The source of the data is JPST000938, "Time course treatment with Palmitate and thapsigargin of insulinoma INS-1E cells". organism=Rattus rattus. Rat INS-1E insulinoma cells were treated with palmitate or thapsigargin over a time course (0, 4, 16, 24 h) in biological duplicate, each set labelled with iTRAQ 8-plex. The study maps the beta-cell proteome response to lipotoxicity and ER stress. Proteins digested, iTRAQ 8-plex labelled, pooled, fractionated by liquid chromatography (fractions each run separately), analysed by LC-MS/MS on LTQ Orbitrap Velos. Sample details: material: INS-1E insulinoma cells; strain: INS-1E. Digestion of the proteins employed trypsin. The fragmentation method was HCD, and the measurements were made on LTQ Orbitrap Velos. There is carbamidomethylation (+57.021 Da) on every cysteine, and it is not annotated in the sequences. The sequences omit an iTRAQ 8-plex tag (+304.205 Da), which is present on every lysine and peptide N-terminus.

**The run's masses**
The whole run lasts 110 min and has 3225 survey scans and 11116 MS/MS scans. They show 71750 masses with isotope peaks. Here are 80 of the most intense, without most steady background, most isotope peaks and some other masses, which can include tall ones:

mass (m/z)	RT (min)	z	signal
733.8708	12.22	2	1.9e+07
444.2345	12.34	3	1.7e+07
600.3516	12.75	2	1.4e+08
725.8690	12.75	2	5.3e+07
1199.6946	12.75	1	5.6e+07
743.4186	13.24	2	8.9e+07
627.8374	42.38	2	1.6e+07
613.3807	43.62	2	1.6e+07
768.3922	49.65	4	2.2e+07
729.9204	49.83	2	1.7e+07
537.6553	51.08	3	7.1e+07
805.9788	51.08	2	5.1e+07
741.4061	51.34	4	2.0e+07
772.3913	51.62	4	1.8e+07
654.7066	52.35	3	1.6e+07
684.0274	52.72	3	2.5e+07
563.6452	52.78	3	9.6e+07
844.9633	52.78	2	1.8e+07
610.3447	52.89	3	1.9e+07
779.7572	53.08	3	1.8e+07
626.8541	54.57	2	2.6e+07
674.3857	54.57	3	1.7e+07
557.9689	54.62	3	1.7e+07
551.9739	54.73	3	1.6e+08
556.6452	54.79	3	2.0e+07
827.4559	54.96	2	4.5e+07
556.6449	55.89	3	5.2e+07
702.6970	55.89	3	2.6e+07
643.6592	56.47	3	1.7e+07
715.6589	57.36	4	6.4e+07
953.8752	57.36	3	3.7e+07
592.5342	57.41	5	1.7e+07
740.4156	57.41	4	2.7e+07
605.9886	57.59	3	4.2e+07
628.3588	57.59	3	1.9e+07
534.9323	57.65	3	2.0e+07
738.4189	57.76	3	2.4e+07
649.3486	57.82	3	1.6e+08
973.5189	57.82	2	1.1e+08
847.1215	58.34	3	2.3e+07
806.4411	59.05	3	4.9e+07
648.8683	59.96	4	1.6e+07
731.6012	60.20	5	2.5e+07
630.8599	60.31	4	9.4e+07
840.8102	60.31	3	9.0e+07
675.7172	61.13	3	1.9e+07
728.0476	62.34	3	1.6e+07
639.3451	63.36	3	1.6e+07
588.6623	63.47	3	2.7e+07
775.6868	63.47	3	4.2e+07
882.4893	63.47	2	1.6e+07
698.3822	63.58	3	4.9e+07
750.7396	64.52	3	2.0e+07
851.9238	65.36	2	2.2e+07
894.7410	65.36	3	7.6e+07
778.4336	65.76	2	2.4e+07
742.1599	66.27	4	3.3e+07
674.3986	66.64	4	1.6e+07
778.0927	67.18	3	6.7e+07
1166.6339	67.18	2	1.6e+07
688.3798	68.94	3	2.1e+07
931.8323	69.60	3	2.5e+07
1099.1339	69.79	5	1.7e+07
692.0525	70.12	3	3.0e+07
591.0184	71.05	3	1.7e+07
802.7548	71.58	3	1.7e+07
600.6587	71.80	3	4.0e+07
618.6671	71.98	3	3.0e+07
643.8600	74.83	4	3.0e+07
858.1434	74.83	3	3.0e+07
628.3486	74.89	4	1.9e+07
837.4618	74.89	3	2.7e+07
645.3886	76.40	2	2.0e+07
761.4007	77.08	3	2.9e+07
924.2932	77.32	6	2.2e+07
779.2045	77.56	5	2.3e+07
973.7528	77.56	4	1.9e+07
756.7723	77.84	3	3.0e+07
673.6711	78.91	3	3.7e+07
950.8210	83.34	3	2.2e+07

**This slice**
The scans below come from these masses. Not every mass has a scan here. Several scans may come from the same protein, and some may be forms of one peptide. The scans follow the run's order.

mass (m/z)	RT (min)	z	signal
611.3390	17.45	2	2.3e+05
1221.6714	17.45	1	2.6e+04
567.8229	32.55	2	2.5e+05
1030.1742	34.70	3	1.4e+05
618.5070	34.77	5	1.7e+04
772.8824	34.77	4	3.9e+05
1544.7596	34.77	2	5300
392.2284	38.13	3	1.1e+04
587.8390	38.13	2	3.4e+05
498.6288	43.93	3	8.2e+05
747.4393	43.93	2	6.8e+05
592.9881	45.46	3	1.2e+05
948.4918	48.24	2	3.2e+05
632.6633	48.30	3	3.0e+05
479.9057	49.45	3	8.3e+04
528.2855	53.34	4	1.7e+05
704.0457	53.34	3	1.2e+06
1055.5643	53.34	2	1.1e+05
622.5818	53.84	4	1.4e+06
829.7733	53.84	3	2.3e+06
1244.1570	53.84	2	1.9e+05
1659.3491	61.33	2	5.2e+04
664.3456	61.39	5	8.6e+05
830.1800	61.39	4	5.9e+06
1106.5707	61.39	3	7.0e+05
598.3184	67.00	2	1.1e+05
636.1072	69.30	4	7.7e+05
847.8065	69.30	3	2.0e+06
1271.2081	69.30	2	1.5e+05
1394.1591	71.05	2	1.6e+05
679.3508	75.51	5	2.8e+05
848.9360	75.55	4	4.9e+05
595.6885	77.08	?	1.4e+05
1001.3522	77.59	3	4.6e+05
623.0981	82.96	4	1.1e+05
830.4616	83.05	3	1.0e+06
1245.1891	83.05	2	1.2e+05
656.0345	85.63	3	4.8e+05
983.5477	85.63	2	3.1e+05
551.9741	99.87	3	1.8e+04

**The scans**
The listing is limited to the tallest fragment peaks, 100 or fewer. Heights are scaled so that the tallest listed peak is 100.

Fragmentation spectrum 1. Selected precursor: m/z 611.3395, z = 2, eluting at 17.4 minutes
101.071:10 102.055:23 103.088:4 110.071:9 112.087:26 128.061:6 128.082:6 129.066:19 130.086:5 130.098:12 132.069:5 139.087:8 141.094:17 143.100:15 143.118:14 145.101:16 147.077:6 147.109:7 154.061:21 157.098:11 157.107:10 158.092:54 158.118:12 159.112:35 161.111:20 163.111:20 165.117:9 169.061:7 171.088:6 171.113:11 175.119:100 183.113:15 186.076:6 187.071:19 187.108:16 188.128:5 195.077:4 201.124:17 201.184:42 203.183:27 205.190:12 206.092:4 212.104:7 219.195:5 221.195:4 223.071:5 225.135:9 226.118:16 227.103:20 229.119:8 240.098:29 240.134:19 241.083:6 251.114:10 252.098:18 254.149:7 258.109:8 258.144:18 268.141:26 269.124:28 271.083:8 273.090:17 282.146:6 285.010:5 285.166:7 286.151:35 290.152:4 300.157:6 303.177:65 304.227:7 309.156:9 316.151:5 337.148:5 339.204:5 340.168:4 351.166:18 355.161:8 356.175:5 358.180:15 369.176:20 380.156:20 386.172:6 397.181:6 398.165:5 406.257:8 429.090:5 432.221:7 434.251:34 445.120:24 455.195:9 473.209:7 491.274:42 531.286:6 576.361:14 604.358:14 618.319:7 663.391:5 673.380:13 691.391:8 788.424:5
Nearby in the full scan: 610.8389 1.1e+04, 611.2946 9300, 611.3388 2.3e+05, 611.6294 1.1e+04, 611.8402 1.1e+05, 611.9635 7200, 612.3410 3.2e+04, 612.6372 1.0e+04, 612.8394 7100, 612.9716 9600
Candidate: EGLSVEQR [very strong]
From: Alpha-ketoglutarate-dependent dioxygenase FTO (Fto, Q2A121, Rattus norvegicus)
Interpreted peaks:
| m/z | ion |
|---|---|
| 101.07 | imm. Q |
| 102.06 | imm. E |
| 112.09 | imm. R-NH3 |
| 157.11 | y1-H2O |
| 158.09 | y1-NH3 |
| 175.12 | y1 |
| 240.13 | internal GLS-H2O |
| 258.14 | internal GLS |
| 285.17 | y2-H2O |
| 286.15 | y2-NH3 |
| 303.18 | y2 |
| 316.15 | internal SVE |
| 406.26 | a1 |
| 432.22 | y3 |
| 434.25 | b1 |
| 491.27 | b2 |
| 531.29 | y4 |
| 576.36 | a3 |
| 604.36 | b3 |
| 618.32 | y5 |
| 663.39 | a4 |
| 673.38 | b4-H2O |
| 691.39 | b4 |
| 788.42 | y7 |

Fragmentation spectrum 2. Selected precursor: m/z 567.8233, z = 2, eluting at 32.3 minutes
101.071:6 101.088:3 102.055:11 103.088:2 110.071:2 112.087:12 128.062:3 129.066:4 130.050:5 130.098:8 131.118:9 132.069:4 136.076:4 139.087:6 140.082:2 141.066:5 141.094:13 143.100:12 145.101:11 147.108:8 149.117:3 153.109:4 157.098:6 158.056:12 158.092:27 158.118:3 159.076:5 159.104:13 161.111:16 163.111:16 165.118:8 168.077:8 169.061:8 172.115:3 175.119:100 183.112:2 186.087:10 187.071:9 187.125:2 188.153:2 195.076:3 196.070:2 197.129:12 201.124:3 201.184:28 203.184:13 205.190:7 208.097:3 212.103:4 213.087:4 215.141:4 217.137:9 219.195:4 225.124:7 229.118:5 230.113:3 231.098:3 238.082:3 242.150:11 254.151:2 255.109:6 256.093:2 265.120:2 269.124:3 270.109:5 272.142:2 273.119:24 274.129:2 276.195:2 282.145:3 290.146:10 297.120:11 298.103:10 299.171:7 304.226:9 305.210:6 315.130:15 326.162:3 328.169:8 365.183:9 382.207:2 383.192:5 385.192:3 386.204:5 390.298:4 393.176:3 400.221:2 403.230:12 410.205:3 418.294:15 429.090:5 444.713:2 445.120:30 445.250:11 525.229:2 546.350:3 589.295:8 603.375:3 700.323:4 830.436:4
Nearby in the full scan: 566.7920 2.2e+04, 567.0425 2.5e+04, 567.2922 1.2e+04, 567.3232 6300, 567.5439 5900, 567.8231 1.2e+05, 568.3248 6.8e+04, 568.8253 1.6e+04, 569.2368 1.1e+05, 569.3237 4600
Candidate: LQGEIDR [weak]; else LQGELDR [weak]
Leucine and isoleucine cannot be told apart here.
From: CCR4-NOT transcription complex, subunit 3 (Cnot3, D3ZUV9, Rattus norvegicus)
Interpreted peaks for the first candidate:
| m/z | ion |
|---|---|
| 101.07 | imm. Q |
| 102.06 | imm. E |
| 112.09 | imm. R-NH3 |
| 158.09 | y1-NH3 |
| 175.12 | y1 |
| 273.12 | y2-NH3 |
| 290.15 | y2 |
| 297.12 | internal QGE-H2O |
| 305.21 | whole tag |
| 315.13 | internal QGE |
| 386.20 | y3-NH3 |
| 390.30 | a1 |
| 403.23 | y3 |
| 418.29 | b1 |
| 546.35 | b2 |
| 589.30 | y5 |
| 603.38 | b3 |
| 700.32 | y6-NH3 |

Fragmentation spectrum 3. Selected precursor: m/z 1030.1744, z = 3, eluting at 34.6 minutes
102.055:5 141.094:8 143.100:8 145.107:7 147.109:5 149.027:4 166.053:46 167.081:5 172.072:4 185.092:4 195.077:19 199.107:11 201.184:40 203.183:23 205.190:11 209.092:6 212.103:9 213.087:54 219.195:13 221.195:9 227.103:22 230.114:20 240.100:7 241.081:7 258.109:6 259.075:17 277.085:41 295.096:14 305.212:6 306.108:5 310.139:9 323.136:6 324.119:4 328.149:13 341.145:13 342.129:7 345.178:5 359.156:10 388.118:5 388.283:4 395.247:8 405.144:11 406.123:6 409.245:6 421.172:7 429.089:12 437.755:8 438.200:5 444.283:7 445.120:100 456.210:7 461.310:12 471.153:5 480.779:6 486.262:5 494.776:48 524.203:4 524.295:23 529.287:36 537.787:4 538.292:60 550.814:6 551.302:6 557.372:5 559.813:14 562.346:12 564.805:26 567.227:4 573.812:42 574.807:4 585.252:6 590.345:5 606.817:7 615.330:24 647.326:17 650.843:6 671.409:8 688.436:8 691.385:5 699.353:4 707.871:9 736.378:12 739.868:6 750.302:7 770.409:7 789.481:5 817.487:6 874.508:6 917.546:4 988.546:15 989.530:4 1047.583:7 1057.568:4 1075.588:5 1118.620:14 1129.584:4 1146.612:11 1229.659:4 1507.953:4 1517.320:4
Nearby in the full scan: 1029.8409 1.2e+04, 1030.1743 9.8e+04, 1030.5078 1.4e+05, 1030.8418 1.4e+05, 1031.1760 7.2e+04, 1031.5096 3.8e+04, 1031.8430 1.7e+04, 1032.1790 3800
Candidate: RLNEGNSAM[+15.9949]ANGIEKEPETQEM[+15.9949] [very strong]
From: Septin-9 (Sept9, B2GVB4, Rattus norvegicus)
Interpreted peaks:
| m/z | ion |
|---|---|
| 102.06 | imm. E |
| 166.05 | y1 |
| 277.09 | y2-H2O |
| 295.10 | y2 |
| 305.21 | whole tag |
| 306.11 | internal SAM[+15.9949] |
| 310.14 | internal PET-H2O |
| 328.15 | internal PET |
| 359.16 | y3-CH4SO |
| 405.14 | y3-H2O |
| 406.12 | y3-NH3 |
| 409.25 | b4²⁺ |
| 437.76 | b5²⁺ |
| 456.21 | internal PETQ |
| 461.31 | b1 |
| 486.26 | b6-NH3²⁺ |
| 494.78 | b6²⁺ |
| 524.20 | y4 |
| 529.29 | b7-H2O²⁺ |
| 538.29 | b7²⁺ |
| 557.37 | b2-NH3 |
| 564.81 | b8-H2O²⁺ |
| 573.81 | b8²⁺ |
| 585.25 | internal PETQE |
| 647.33 | b9²⁺ |
| 671.41 | b3-NH3 |
| 688.44 | b3 |
| 691.39 | internal EKE |
| 739.87 | b11²⁺ |
| 750.30 | y6 |
| 789.48 | a4 |
| 817.49 | b4 |
| 874.51 | b5 |
| 988.55 | b6 |
| 1047.58 | a7 |
| 1057.57 | b7-H2O |
| 1075.59 | b7 |
| 1118.62 | a8 |
| 1129.58 | b8-NH3 |
| 1146.61 | b8 |
| 1229.66 | b9-CH4SO |

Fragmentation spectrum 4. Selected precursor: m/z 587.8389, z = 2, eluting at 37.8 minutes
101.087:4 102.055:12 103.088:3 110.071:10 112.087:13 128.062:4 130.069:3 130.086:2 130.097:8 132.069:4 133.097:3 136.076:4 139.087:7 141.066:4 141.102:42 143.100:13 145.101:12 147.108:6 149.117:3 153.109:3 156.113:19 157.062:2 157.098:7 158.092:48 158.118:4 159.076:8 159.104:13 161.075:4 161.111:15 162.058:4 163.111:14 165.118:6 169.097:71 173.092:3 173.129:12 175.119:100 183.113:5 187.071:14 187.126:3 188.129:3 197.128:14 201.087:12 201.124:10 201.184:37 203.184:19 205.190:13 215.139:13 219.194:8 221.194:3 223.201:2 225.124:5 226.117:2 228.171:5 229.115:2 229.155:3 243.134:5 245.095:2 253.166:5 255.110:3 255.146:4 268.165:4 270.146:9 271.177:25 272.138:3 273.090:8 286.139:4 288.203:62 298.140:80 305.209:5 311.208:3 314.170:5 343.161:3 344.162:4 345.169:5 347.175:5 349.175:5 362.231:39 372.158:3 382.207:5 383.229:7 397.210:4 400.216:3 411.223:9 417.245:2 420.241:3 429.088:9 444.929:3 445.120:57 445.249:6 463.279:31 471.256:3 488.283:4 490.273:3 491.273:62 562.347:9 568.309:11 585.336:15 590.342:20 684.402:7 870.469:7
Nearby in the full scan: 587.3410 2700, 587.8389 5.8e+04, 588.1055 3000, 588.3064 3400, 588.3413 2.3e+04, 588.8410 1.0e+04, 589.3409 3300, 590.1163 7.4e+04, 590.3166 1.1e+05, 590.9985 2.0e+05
Candidate: GEVPAELR [very strong]
From: NSFL1 cofactor p47 (Nsfl1c, O35987, Rattus norvegicus)
Interpreted peaks:
| m/z | ion |
|---|---|
| 102.06 | imm. E |
| 112.09 | imm. R-NH3 |
| 158.09 | y1-NH3 |
| 175.12 | y1 |
| 268.17 | internal VPA |
| 271.18 | y2-NH3 |
| 288.20 | y2 |
| 298.14 | internal PAE |
| 305.21 | whole tag |
| 314.17 | internal AEL |
| 362.23 | b1 |
| 397.21 | internal EVPA |
| 400.22 | y3-NH3 |
| 411.22 | internal PAEL |
| 417.25 | y3 |
| 463.28 | a2 |
| 471.26 | y4-NH3 |
| 488.28 | y4 |
| 491.27 | b2 |
| 562.35 | a3 |
| 568.31 | y5-NH3 |
| 585.34 | y5 |
| 590.34 | b3 |
| 684.40 | y6 |

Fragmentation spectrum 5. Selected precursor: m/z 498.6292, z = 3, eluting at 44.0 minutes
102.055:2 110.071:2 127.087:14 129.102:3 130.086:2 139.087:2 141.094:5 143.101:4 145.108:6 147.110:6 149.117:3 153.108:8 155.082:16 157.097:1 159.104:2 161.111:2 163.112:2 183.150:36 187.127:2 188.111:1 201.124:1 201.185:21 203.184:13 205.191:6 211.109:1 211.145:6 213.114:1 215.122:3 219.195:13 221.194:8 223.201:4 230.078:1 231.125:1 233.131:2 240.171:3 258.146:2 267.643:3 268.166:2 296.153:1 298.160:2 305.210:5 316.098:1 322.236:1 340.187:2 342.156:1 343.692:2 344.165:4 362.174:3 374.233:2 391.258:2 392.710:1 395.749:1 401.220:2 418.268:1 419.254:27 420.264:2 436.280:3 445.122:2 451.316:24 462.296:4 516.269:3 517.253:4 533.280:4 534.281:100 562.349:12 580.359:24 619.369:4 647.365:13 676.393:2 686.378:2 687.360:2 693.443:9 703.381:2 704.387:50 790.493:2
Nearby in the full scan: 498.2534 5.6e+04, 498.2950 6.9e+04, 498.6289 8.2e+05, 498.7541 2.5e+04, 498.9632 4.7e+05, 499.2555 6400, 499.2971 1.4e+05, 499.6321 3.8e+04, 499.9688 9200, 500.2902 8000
Candidate: NDLGPIEK [very strong]
From: Calcium uptake protein 2, mitochondrial (Micu2, F1LMJ8, Rattus norvegicus)
Interpreted peaks:
| m/z | ion |
|---|---|
| 102.06 | imm. E |
| 127.09 | internal GP-CO |
| 155.08 | internal GP |
| 183.15 | internal PI-CO |
| 211.15 | internal PI |
| 268.17 | internal LGP |
| 305.21 | whole tag |
| 340.19 | internal PIE |
| 391.26 | a1 |
| 395.75 | y4²⁺ |
| 419.25 | b1 |
| 420.26 | b1 isotope |
| 451.32 | y1 |
| 516.27 | b2-H2O |
| 517.25 | b2-NH3 |
| 534.28 | b2 |
| 562.35 | y2-H2O |
| 580.36 | y2 |
| 619.37 | a3 |
| 647.37 | b3 |
| 676.39 | a4 |
| 686.38 | b4-H2O |
| 687.36 | b4-NH3 |
| 693.44 | y3 |
| 704.39 | b4 |
| 790.49 | y4 |

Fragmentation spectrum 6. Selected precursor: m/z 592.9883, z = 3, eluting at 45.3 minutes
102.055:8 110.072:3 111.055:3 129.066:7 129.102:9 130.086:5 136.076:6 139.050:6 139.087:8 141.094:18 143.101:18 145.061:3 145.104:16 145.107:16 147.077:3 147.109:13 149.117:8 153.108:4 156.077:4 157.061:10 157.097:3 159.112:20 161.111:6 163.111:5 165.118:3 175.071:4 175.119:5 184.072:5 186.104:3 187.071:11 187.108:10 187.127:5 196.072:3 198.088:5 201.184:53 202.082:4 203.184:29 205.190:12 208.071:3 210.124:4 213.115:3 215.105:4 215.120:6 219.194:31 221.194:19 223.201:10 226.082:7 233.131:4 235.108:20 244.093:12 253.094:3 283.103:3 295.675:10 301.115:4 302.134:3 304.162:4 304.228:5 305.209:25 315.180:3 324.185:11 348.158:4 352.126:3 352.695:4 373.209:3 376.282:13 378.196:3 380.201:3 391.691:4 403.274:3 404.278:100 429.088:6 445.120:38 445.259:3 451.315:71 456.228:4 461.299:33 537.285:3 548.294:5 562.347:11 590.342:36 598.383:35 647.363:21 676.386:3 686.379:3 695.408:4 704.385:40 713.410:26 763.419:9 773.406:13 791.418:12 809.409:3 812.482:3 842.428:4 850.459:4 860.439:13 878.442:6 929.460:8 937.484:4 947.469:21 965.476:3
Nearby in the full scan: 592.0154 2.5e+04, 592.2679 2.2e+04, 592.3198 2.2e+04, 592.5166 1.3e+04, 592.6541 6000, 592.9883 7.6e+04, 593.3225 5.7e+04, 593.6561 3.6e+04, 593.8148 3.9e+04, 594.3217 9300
Candidate: VGEGGSSSVDFK [very strong]
From: E3 ubiquitin-protein ligase HUWE1 (Huwe1, P51593, Rattus norvegicus)
Interpreted peaks:
| m/z | ion |
|---|---|
| 102.06 | imm. E |
| 145.06 | internal GS |
| 147.08 | internal SS-CO |
| 157.06 | internal SS-H2O |
| 159.11 | internal SV-CO |
| 175.07 | internal SS |
| 184.07 | internal GGS-H2O |
| 187.07 | internal GE |
| 187.11 | internal SV |
| 202.08 | internal GGS |
| 215.11 | internal VD |
| 226.08 | internal GEG-H2O |
| 244.09 | internal GEG |
| 301.12 | internal GEGG |
| 302.13 | internal SVD |
| 305.21 | whole tag |
| 376.28 | a1 |
| 404.28 | b1 |
| 451.32 | y1 |
| 461.30 | b2 |
| 537.29 | y7²⁺ |
| 562.35 | a3 |
| 590.34 | b3 |
| 598.38 | y2 |
| 647.36 | b4 |
| 676.39 | a5 |
| 686.38 | b5-H2O |
| 695.41 | y3-H2O |
| 704.39 | b5 |
| 713.41 | y3 |
| 763.42 | a6 |
| 773.41 | b6-H2O |
| 791.42 | b6 |
| 812.48 | y4 |
| 850.46 | a7 |
| 860.44 | b7-H2O |
| 878.44 | b7 |
| 937.48 | a8 |
| 947.47 | b8-H2O |
| 965.48 | b8 |

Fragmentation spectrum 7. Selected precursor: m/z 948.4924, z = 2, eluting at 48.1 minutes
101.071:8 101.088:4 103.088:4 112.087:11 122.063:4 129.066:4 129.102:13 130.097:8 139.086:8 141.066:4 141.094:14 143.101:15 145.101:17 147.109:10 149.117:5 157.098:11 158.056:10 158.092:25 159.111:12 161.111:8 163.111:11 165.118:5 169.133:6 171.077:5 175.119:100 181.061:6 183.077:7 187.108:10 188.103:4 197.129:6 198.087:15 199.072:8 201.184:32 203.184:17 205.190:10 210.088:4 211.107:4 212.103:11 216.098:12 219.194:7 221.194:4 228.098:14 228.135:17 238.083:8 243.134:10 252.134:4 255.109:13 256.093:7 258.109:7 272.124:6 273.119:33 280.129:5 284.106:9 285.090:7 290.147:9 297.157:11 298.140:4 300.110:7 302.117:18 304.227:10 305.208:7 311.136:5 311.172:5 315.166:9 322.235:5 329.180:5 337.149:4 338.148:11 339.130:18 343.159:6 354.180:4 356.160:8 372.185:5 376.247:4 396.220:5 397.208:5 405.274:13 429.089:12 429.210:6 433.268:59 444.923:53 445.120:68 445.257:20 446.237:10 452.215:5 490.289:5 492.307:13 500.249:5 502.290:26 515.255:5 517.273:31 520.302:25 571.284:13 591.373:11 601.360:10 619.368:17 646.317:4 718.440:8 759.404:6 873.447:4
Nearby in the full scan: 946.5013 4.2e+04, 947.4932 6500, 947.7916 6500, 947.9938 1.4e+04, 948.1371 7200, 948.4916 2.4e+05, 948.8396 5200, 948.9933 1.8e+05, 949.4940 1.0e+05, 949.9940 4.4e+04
Candidate: QSVVQSGM[+15.9949]LEAGVDR [very strong]
From: Biorientation of chromosomes in cell division protein 1 (Bod1, Q6AYJ2, Rattus norvegicus)
Interpreted peaks:
| m/z | ion |
|---|---|
| 101.07 | imm. Q |
| 112.09 | imm. R-NH3 |
| 158.09 | y1-NH3 |
| 175.12 | y1 |
| 228.14 | internal AGV |
| 258.11 | internal EAG |
| 272.12 | internal GVD |
| 273.12 | y2-NH3 |
| 290.15 | y2 |
| 297.16 | internal VQS-H2O |
| 305.21 | whole tag |
| 315.17 | internal VQS |
| 343.16 | internal AGVD |
| 372.19 | y3-NH3 |
| 405.27 | a1 |
| 429.21 | y4-NH3 |
| 433.27 | b1 |
| 446.24 | y4 |
| 492.31 | a2 |
| 500.25 | y5-NH3 |
| 502.29 | b2-H2O |
| 517.27 | y5 |
| 520.30 | b2 |
| 591.37 | a3 |
| 601.36 | b3-H2O |
| 619.37 | b3 |
| 646.32 | y6 |
| 718.44 | b4 |
| 759.40 | y7 |

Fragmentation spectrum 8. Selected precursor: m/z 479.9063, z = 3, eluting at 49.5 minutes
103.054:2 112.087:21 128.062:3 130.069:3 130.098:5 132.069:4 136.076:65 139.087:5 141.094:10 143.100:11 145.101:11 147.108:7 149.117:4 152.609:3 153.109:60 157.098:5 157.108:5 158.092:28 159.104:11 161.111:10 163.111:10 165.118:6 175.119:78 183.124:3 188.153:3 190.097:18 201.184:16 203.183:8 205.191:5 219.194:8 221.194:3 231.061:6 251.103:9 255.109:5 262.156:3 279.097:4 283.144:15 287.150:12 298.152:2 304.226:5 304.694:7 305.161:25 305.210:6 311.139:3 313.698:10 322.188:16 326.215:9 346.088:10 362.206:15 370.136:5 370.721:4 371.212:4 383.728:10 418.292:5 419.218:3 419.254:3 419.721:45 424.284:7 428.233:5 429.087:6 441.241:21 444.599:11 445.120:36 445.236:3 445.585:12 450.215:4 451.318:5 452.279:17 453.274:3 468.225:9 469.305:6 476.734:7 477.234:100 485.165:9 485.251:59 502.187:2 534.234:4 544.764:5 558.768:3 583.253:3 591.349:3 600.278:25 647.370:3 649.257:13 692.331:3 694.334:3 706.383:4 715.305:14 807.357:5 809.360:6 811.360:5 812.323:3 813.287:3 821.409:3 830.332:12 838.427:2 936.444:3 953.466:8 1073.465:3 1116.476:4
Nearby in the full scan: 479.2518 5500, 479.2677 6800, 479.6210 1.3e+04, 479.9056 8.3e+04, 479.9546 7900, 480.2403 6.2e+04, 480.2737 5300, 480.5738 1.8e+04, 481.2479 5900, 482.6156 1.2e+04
Candidate: FRDDDYFR [very strong]
From: Testican-1 (Spock1, A0A8I6A6U2, Rattus norvegicus)
Interpreted peaks:
| m/z | ion |
|---|---|
| 112.09 | imm. R-NH3 |
| 136.08 | imm. Y |
| 157.11 | y1-H2O |
| 158.09 | y1-NH3 |
| 175.12 | y1 |
| 231.06 | internal DD |
| 251.10 | internal DY-CO |
| 279.10 | internal DY |
| 283.14 | internal YF-CO |
| 304.69 | b2²⁺ |
| 305.16 | y2-NH3 |
| 305.21 | whole tag |
| 311.14 | internal YF |
| 322.19 | y2 |
| 346.09 | internal DDD |
| 362.21 | b3²⁺ |
| 419.72 | b4²⁺ |
| 424.28 | a1 |
| 452.28 | b1 |
| 453.27 | b1 isotope |
| 468.23 | y3-NH3 |
| 477.23 | b5²⁺ |
| 485.25 | y3 |
| 502.19 | internal RDDD |
| 558.77 | b6²⁺ |
| 583.25 | y4-NH3 |
| 591.35 | b2-NH3 |
| 600.28 | y4 |
| 706.38 | b3-NH3 |
| 715.31 | y5 |
| 812.32 | y6-H2O |
| 821.41 | b4-NH3 |
| 830.33 | y6 |
| 838.43 | b4 |
| 936.44 | b5-NH3 |
| 953.47 | b5 |

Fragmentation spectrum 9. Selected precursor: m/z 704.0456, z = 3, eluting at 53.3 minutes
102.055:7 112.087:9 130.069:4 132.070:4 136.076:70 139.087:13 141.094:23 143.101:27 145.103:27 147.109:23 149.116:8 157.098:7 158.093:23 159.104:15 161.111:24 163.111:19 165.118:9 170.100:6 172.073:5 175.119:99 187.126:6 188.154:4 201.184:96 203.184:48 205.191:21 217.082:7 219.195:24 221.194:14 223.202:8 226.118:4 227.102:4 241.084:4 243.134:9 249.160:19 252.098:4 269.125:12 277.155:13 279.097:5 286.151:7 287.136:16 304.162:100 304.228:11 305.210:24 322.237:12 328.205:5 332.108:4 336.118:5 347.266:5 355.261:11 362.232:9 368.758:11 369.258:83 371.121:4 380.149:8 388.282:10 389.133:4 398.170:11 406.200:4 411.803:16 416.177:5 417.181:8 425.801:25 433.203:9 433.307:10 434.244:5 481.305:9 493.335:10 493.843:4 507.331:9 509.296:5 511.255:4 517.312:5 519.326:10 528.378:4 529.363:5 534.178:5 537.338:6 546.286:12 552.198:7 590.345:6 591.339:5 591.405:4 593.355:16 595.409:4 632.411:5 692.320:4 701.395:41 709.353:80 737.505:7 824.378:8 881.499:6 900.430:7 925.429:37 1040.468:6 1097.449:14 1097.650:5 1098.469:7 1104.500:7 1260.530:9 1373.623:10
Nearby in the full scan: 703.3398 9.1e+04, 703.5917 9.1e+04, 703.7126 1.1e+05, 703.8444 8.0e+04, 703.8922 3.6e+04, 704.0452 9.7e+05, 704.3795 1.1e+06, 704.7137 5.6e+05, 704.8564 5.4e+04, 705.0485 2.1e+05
Candidate: KLYGDTDYLEER [very strong]
From: CTP synthase (Ctps1, A0ABK0L143, Rattus norvegicus)
Interpreted peaks:
| m/z | ion |
|---|---|
| 102.06 | imm. E |
| 112.09 | imm. R-NH3 |
| 136.08 | imm. Y |
| 158.09 | y1-NH3 |
| 175.12 | y1 |
| 217.08 | internal DT |
| 243.13 | internal LE |
| 249.16 | internal LY-CO |
| 277.16 | internal LY |
| 279.10 | internal DY |
| 286.15 | y2-H2O |
| 287.14 | y2-NH3 |
| 304.16 | y2 |
| 305.21 | whole tag |
| 332.11 | internal DTD |
| 336.12 | internal YGD |
| 369.26 | b1²⁺ |
| 380.15 | internal TDY |
| 389.13 | internal GDTD |
| 406.20 | internal YLE |
| 416.18 | y3-NH3 |
| 425.80 | b2²⁺ |
| 433.20 | y3 |
| 507.33 | b3²⁺ |
| 546.29 | y4 |
| 593.36 | b5²⁺ |
| 692.32 | y5-NH3 |
| 701.40 | b7²⁺ |
| 709.35 | y5 |
| 737.51 | b1 |
| 824.38 | y6 |
| 925.43 | y7 |
| 1040.47 | y8 |
| 1260.53 | y10 |
| 1373.62 | y11 |

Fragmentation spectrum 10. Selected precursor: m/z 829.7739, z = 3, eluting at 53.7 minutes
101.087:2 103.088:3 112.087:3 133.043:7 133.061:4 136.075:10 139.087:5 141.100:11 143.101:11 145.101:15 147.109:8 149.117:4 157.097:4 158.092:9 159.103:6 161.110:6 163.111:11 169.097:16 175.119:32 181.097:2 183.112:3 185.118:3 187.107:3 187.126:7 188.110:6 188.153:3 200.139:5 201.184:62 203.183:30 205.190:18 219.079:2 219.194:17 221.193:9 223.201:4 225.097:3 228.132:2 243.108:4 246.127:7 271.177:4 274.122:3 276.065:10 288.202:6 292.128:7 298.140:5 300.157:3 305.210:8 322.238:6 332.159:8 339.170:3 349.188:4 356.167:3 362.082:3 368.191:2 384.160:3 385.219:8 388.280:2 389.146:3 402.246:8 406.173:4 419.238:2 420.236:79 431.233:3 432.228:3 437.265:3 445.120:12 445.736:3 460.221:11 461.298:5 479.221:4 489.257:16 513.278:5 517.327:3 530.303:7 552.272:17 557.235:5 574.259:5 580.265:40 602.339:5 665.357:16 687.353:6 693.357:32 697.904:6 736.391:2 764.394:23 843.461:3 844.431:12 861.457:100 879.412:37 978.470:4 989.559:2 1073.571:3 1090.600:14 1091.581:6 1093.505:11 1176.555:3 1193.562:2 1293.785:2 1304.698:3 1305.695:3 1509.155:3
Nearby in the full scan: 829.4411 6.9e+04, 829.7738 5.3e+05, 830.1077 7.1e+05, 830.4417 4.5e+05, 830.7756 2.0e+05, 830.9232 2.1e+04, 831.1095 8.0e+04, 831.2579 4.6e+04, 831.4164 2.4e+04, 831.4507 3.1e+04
Candidate: DCLADVDTKPAYQNLR [very strong]
From: Biorientation of chromosomes in cell division protein 1 (Bod1, Q6AYJ2, Rattus norvegicus)
Interpreted peaks:
| m/z | ion |
|---|---|
| 112.09 | imm. R-NH3 |
| 133.04 | imm. C(cam) |
| 136.08 | imm. Y |
| 141.10 | internal PA-CO |
| 158.09 | y1-NH3 |
| 169.10 | internal PA |
| 175.12 | y1 |
| 200.14 | internal NL-CO |
| 228.13 | internal NL |
| 243.11 | internal QN |
| 246.13 | internal CL-CO |
| 271.18 | y2-NH3 |
| 274.12 | internal CL |
| 288.20 | y2 |
| 292.13 | internal YQ |
| 300.16 | internal LAD |
| 305.21 | whole tag |
| 332.16 | internal PAY |
| 385.22 | y3-NH3 |
| 402.25 | y3 |
| 406.17 | internal YQN |
| 420.24 | b1 |
| 431.23 | y7²⁺ |
| 460.22 | internal PAYQ |
| 513.28 | y4-NH3 |
| 530.30 | y4 |
| 552.27 | a2 |
| 574.26 | internal PAYQN |
| 580.27 | b2 |
| 665.36 | a3 |
| 687.35 | internal PAYQNL |
| 693.36 | b3 |
| 697.90 | y9²⁺ |
| 736.39 | a4 |
| 764.39 | b4 |
| 844.43 | y7-NH3 |
| 861.46 | y7 |
| 879.41 | b5 |
| 978.47 | b6 |
| 1091.58 | b14-H2O²⁺ |
| 1093.51 | b7 |
| 1176.56 | b8-H2O |
| 1293.79 | y8 |

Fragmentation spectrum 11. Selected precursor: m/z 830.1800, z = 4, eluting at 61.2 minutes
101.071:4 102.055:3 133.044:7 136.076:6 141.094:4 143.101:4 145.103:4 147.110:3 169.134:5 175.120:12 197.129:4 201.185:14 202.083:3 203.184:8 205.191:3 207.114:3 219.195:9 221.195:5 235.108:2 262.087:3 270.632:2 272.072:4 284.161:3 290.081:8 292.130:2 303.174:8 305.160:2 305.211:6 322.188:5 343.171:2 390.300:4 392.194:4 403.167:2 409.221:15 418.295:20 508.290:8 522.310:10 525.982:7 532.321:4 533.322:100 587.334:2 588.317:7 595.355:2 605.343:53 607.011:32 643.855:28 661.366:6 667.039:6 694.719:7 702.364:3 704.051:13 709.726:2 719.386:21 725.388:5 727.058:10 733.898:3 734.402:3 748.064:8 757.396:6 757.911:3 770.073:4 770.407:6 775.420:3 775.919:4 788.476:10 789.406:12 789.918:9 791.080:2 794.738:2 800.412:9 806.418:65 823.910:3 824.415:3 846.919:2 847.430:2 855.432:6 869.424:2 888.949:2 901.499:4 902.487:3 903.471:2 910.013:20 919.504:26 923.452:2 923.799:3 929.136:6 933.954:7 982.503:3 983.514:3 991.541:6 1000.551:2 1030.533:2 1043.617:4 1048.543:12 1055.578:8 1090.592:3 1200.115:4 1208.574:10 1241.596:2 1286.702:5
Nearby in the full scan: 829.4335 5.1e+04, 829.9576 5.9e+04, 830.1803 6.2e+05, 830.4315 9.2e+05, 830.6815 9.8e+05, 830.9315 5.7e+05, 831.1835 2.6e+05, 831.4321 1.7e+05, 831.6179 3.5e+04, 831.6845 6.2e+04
Candidate: IDPIKREDAGDYQCEISNPVSFR [very strong]
From: Cell adhesion molecule CEACAM1 (Ceacam1, P16573, Rattus norvegicus)
Interpreted peaks:
| m/z | ion |
|---|---|
| 101.07 | imm. Q |
| 102.06 | imm. E |
| 133.04 | imm. C(cam) |
| 136.08 | imm. Y |
| 169.13 | internal PV-CO |
| 175.12 | y1 |
| 197.13 | internal PV |
| 202.08 | internal SN |
| 207.11 | internal SF-CO |
| 235.11 | internal SF |
| 262.09 | internal CE-CO |
| 272.07 | internal CE-H2O |
| 284.16 | internal PVS |
| 290.08 | internal CE |
| 292.13 | internal YQ |
| 303.17 | y5²⁺ |
| 305.16 | y2-NH3 |
| 305.21 | whole tag |
| 322.19 | y2 |
| 390.30 | a1 |
| 392.19 | y3-NH3 |
| 403.17 | internal CEI |
| 409.22 | y3 |
| 418.30 | b1 |
| 508.29 | y4 |
| 525.98 | b8³⁺ |
| 533.32 | b2 |
| 587.33 | y5-H2O |
| 588.32 | y5-NH3 |
| 605.34 | y5 |
| 607.01 | b11³⁺ |
| 661.37 | b12³⁺ |
| 702.36 | y6-NH3 |
| 704.05 | b13³⁺ |
| 719.39 | y6 |
| 757.40 | b14³⁺ |
| 788.48 | b8²⁺ |
| 800.41 | b15³⁺ |
| 806.42 | y7 |
| 901.50 | y8-H2O |
| 910.01 | b11²⁺ |
| 919.50 | y8 |
| 929.14 | y21³⁺ |
| 991.54 | b12²⁺ |
| 1030.53 | y9-H2O |
| 1043.62 | internal PIKRED |
| 1048.54 | y9 |
| 1055.58 | b13²⁺ |
| 1200.12 | b15²⁺ |
| 1208.57 | y10 |

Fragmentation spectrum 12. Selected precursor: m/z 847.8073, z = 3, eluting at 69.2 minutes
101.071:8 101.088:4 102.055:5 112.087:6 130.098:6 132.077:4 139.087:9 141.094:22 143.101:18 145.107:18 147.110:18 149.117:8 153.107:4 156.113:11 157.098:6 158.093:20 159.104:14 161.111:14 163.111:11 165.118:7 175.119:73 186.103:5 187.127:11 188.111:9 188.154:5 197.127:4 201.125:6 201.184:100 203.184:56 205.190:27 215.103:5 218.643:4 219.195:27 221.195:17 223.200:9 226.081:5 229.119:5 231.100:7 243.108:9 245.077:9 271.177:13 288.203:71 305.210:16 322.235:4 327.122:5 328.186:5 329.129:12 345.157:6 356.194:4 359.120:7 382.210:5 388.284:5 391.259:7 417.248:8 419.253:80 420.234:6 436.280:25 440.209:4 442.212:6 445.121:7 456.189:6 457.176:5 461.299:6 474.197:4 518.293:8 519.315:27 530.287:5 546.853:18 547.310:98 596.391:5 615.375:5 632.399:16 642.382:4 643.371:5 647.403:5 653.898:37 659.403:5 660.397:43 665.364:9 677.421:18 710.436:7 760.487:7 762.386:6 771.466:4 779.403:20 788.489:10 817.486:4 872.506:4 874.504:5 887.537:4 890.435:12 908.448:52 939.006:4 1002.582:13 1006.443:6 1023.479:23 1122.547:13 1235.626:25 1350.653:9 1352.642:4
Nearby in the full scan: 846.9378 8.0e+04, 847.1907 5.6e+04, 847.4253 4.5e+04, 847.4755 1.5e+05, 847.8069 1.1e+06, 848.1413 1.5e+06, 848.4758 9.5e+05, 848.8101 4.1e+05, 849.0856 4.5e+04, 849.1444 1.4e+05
Candidate: NQIKVDLVDENFTELR [very strong]
From: Ubiquitin-conjugating enzyme E2 K (Ube2k, A0A8I6A356, Rattus norvegicus)
Interpreted peaks:
| m/z | ion |
|---|---|
| 101.07 | imm. Q |
| 102.06 | imm. E |
| 112.09 | imm. R-NH3 |
| 158.09 | y1-NH3 |
| 175.12 | y1 |
| 201.13 | internal DL-CO |
| 215.10 | internal VD |
| 229.12 | internal DL |
| 231.10 | internal TE |
| 245.08 | internal DE |
| 271.18 | y2-NH3 |
| 288.20 | y2 |
| 305.21 | whole tag |
| 328.19 | internal VDL |
| 359.12 | internal DEN |
| 391.26 | a1 |
| 417.25 | y3 |
| 419.25 | b1 |
| 518.29 | y4 |
| 519.32 | a2 |
| 530.29 | b2-NH3 |
| 546.85 | b4²⁺ |
| 547.31 | b2 |
| 596.39 | b5²⁺ |
| 632.40 | a3 |
| 642.38 | b3-H2O |
| 643.37 | b3-NH3 |
| 647.40 | internal KVD |
| 653.90 | b6²⁺ |
| 660.40 | b3 |
| 665.36 | y5 |
| 710.44 | b7²⁺ |
| 760.49 | internal IKVD |
| 762.39 | y6-NH3 |
| 779.40 | y6 |
| 817.49 | b9²⁺ |
| 890.44 | y7-H2O |
| 908.45 | y7 |
| 1006.44 | y8-NH3 |
| 1023.48 | y8 |
| 1122.55 | y9 |
| 1235.63 | y10 |
| 1350.65 | y11 |

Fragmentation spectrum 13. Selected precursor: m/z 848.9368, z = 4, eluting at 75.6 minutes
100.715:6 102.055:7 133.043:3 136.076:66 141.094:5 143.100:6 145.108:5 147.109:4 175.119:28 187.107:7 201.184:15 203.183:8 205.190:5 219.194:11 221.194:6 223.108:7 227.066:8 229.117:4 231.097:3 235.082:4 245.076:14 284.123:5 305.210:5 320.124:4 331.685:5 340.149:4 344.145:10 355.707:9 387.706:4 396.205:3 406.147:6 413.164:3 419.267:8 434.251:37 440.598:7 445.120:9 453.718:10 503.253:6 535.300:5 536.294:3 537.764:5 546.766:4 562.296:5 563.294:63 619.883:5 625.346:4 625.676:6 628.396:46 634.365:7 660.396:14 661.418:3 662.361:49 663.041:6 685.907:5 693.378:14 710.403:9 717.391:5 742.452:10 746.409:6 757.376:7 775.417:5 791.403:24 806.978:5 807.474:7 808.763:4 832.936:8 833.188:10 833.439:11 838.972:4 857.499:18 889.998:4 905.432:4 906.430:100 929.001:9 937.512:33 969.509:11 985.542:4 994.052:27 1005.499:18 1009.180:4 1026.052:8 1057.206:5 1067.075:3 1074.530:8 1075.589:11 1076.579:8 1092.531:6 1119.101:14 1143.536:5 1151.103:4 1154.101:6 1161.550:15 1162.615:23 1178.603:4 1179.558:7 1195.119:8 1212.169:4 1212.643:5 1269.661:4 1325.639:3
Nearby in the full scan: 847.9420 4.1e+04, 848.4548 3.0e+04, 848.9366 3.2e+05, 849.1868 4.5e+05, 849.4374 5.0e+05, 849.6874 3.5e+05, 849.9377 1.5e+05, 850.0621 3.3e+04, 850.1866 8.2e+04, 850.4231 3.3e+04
Candidate: EEVEDVSSYLCTELDKIPM[+15.9949]AQRR [very strong]
From: C-Jun-amino-terminal kinase-interacting protein 3 (Mapk8ip3, A6HCY7, Rattus norvegicus)
Interpreted peaks:
| m/z | ion |
|---|---|
| 102.06 | imm. E |
| 133.04 | imm. C(cam) |
| 136.08 | imm. Y |
| 175.12 | y1 |
| 187.11 | internal VS |
| 227.07 | internal ED-H2O |
| 229.12 | internal EV |
| 231.10 | internal TE |
| 245.08 | internal ED |
| 305.21 | whole tag |
| 344.15 | internal VED |
| 355.71 | y6-CH4SO²⁺ |
| 387.71 | y6²⁺ |
| 434.25 | b1 |
| 440.60 | y8³⁺ |
| 535.30 | a2 |
| 536.29 | a2 isotope |
| 563.29 | b2 |
| 628.40 | y8-CH4SO²⁺ |
| 634.37 | a3 |
| 660.40 | y8²⁺ |
| 661.42 | internal LDK |
| 662.36 | b3 |
| 710.40 | y6-CH4SO |
| 757.38 | y6-NH3 |
| 791.40 | b4 |
| 806.98 | y11-CH4SO²⁺ |
| 807.47 | y11-CH4SO²⁺ isotope |
| 832.94 | precursor-CH4SO⁴⁺ |
| 833.19 | precursor-CH4SO⁴⁺ isotope |
| 833.44 | precursor-CH4SO⁴⁺ 2nd isotope |
| 838.97 | y11²⁺ |
| 906.43 | b5 |
| 937.51 | y13-CH4SO²⁺ |
| 969.51 | y13²⁺ |
| 994.05 | y14-CH4SO²⁺ |
| 1005.50 | b6 |
| 1026.05 | y14²⁺ |
| 1074.53 | b7-H2O |
| 1092.53 | b7 |
| 1119.10 | y16-CH4SO²⁺ |
| 1151.10 | y16²⁺ |
| 1161.55 | b8-H2O |
| 1179.56 | b8 |

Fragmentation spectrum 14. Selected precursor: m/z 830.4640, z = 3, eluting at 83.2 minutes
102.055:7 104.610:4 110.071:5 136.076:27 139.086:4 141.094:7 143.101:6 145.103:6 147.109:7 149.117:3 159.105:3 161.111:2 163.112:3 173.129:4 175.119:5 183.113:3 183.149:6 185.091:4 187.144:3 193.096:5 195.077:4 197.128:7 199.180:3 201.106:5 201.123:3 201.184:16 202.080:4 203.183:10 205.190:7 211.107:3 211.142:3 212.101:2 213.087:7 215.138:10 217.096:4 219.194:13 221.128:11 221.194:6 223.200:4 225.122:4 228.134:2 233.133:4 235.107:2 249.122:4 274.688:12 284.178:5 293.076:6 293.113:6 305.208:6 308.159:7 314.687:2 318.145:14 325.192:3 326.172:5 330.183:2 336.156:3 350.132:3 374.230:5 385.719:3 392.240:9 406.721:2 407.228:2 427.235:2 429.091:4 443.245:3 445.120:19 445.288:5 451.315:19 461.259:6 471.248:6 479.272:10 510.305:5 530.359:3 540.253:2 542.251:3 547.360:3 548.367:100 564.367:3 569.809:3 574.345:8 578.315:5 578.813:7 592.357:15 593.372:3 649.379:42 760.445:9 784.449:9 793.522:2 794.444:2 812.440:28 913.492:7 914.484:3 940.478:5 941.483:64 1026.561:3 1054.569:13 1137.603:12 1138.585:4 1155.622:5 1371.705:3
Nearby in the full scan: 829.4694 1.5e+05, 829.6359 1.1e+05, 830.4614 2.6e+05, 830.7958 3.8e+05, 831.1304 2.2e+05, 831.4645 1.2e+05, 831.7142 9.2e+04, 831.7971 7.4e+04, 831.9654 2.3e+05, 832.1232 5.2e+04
Candidate: SSLGYEITFSLLNPDPK [very strong]
From: GPI-anchor transamidase component PIGS (Pigs, Q5XI31, Rattus norvegicus)
Interpreted peaks:
| m/z | ion |
|---|---|
| 102.06 | imm. E |
| 136.08 | imm. Y |
| 173.13 | internal SL-CO |
| 183.11 | internal SL-H2O |
| 185.09 | internal PD-CO |
| 187.14 | internal IT-CO |
| 197.13 | internal IT-H2O |
| 201.12 | internal SL |
| 212.10 | internal NP |
| 213.09 | internal PD |
| 215.14 | internal IT |
| 217.10 | internal FS-H2O |
| 221.13 | internal TF-CO |
| 228.13 | internal LN |
| 235.11 | internal FS |
| 249.12 | internal TF |
| 274.69 | y2²⁺ |
| 293.11 | internal YE |
| 305.21 | whole tag |
| 318.15 | internal TFS-H2O |
| 336.16 | internal TFS |
| 350.13 | internal GYE |
| 392.24 | b1 |
| 451.32 | y1 |
| 461.26 | b2-H2O |
| 479.27 | b2 |
| 530.36 | y2-H2O |
| 548.37 | y2 |
| 564.37 | a3 |
| 574.35 | b3-H2O |
| 592.36 | b3 |
| 649.38 | b4 |
| 760.45 | y4 |
| 784.45 | a5 |
| 812.44 | b5 |
| 913.49 | a6 |
| 914.48 | a6 isotope |
| 941.48 | b6 |
| 1026.56 | a7 |
| 1054.57 | b7 |
| 1137.60 | b8-H2O |
| 1155.62 | b8 |
| 1371.71 | b10-H2O |

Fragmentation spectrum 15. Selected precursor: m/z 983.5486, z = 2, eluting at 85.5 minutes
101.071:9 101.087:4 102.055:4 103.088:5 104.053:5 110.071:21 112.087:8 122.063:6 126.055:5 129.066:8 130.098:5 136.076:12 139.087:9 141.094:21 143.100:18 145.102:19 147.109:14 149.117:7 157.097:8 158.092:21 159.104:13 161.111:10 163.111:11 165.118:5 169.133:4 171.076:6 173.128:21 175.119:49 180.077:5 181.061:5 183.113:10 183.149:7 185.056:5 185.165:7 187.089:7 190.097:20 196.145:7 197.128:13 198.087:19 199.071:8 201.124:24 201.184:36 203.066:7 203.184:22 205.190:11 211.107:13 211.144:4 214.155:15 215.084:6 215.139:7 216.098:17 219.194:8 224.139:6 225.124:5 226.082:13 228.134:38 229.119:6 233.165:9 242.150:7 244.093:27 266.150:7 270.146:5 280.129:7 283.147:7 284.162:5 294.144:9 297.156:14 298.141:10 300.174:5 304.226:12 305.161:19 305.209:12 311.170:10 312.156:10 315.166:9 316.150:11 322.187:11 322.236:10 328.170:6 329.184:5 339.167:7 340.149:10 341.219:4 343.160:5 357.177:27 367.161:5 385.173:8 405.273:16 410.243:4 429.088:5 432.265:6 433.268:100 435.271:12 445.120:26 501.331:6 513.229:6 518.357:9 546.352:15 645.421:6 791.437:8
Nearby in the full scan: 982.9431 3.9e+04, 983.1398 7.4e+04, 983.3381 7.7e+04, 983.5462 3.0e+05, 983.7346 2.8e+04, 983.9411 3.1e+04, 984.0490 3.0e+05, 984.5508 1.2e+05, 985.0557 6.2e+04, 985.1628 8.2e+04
Candidate: QIVQSISDLNEIFR [very strong]
From: Syntaxin 16 (Stx16, D3Z9R7, Rattus norvegicus)
Interpreted peaks:
| m/z | ion |
|---|---|
| 101.07 | imm. Q |
| 102.06 | imm. E |
| 112.09 | imm. R-NH3 |
| 158.09 | y1-NH3 |
| 175.12 | y1 |
| 297.16 | internal VQS-H2O |
| 298.14 | internal ISD-H2O |
| 305.16 | y2-NH3 |
| 305.21 | whole tag |
| 311.17 | internal QSI-H2O |
| 315.17 | internal VQS |
| 316.15 | internal ISD |
| 322.19 | y2 |
| 329.18 | internal QSI |
| 339.17 | internal LNE-H2O |
| 341.22 | internal IVQ |
| 343.16 | internal DLN |
| 357.18 | internal LNE |
| 405.27 | a1 |
| 433.27 | b1 |
| 435.27 | y3 |
| 518.36 | a2 |
| 546.35 | b2 |
| 645.42 | b3 |
| 791.44 | y6 |

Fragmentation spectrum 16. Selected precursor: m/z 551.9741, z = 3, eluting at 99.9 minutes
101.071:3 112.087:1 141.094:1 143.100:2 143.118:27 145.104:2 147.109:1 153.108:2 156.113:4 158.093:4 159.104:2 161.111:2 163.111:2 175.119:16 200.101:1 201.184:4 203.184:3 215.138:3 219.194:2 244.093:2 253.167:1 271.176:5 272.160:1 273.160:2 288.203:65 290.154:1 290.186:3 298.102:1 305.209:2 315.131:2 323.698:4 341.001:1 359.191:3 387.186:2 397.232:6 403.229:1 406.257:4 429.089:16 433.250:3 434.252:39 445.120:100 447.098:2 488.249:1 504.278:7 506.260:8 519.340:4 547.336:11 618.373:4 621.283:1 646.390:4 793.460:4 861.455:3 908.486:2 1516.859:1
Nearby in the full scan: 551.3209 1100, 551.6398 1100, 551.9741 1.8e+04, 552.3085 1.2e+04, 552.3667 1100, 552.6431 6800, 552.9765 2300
Candidate: unknown

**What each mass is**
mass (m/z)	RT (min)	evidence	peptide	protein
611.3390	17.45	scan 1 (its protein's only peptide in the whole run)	EGLSVEQR	Fto (rests on one peptide)
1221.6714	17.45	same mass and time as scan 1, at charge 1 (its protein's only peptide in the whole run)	EGLSVEQR	Fto (rests on one peptide)
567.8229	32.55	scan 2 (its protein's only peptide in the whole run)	LQGEIDR (I or L uncertain)	Cnot3 (rests on one peptide)
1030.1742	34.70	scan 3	RLNEGNSAM[+15.9949]ANGIEKEPETQEM[+15.9949]	Sept9
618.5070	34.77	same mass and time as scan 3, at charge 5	RLNEGNSAM[+15.9949]ANGIEKEPETQEM[+15.9949]	Sept9
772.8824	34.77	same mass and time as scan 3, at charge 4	RLNEGNSAM[+15.9949]ANGIEKEPETQEM[+15.9949]	Sept9
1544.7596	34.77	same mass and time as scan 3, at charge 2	RLNEGNSAM[+15.9949]ANGIEKEPETQEM[+15.9949]	Sept9
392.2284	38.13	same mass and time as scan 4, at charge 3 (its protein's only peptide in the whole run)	GEVPAELR	Nsfl1c (rests on one peptide)
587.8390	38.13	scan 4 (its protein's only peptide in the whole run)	GEVPAELR	Nsfl1c (rests on one peptide)
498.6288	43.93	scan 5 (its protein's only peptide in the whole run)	NDLGPIEK	Micu2 (rests on one peptide)
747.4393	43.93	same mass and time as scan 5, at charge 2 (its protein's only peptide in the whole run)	NDLGPIEK	Micu2 (rests on one peptide)
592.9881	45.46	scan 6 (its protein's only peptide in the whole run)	VGEGGSSSVDFK	Huwe1 (rests on one peptide)
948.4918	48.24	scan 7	QSVVQSGM[+15.9949]LEAGVDR	Bod1
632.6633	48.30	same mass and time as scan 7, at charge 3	QSVVQSGM[+15.9949]LEAGVDR	Bod1
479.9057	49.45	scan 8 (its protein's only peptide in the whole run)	FRDDDYFR	Spock1 (rests on one peptide)
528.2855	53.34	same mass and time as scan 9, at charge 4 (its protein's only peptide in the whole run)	KLYGDTDYLEER	Ctps1 (rests on one peptide)
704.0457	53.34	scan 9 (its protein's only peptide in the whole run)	KLYGDTDYLEER	Ctps1 (rests on one peptide)
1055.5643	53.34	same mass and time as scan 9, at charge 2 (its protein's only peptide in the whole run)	KLYGDTDYLEER	Ctps1 (rests on one peptide)
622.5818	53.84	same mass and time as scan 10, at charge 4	DCLADVDTKPAYQNLR	Bod1
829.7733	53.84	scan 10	DCLADVDTKPAYQNLR	Bod1
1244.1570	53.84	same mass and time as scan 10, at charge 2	DCLADVDTKPAYQNLR	Bod1
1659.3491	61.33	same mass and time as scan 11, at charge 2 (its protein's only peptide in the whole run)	IDPIKREDAGDYQCEISNPVSFR	Ceacam1 (rests on one peptide)
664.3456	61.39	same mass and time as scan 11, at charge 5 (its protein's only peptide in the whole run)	IDPIKREDAGDYQCEISNPVSFR	Ceacam1 (rests on one peptide)
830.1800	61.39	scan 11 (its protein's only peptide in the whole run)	IDPIKREDAGDYQCEISNPVSFR	Ceacam1 (rests on one peptide)
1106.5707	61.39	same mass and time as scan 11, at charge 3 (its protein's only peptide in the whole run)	IDPIKREDAGDYQCEISNPVSFR	Ceacam1 (rests on one peptide)
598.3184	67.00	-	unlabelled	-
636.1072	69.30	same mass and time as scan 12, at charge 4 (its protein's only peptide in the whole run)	NQIKVDLVDENFTELR	Ube2k (rests on one peptide)
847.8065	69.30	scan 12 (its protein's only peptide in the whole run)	NQIKVDLVDENFTELR	Ube2k (rests on one peptide)
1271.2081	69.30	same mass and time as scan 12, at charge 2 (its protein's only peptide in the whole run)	NQIKVDLVDENFTELR	Ube2k (rests on one peptide)
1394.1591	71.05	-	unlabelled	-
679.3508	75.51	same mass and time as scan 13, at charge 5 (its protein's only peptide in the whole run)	EEVEDVSSYLCTELDKIPM[+15.9949]AQRR	Mapk8ip3 (rests on one peptide)
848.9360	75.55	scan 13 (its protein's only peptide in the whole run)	EEVEDVSSYLCTELDKIPM[+15.9949]AQRR	Mapk8ip3 (rests on one peptide)
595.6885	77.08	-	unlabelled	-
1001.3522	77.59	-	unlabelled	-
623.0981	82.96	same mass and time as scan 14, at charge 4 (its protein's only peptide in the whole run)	SSLGYEITFSLLNPDPK	Pigs (rests on one peptide)
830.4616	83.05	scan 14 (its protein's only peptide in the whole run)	SSLGYEITFSLLNPDPK	Pigs (rests on one peptide)
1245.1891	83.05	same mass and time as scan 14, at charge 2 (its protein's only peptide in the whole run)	SSLGYEITFSLLNPDPK	Pigs (rests on one peptide)
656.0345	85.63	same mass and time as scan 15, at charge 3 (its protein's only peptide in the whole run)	QIVQSISDLNEIFR	Stx16 (rests on one peptide)
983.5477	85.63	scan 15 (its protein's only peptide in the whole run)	QIVQSISDLNEIFR	Stx16 (rests on one peptide)
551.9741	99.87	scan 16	unlabelled	-

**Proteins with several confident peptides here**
- Scans 7 and 10: 2 peptides of Biorientation of chromosomes in cell division protein 1 (Bod1, Q6AYJ2, Rattus norvegicus). These scans cover residues 59-74 and 105-119 of its 173 residues.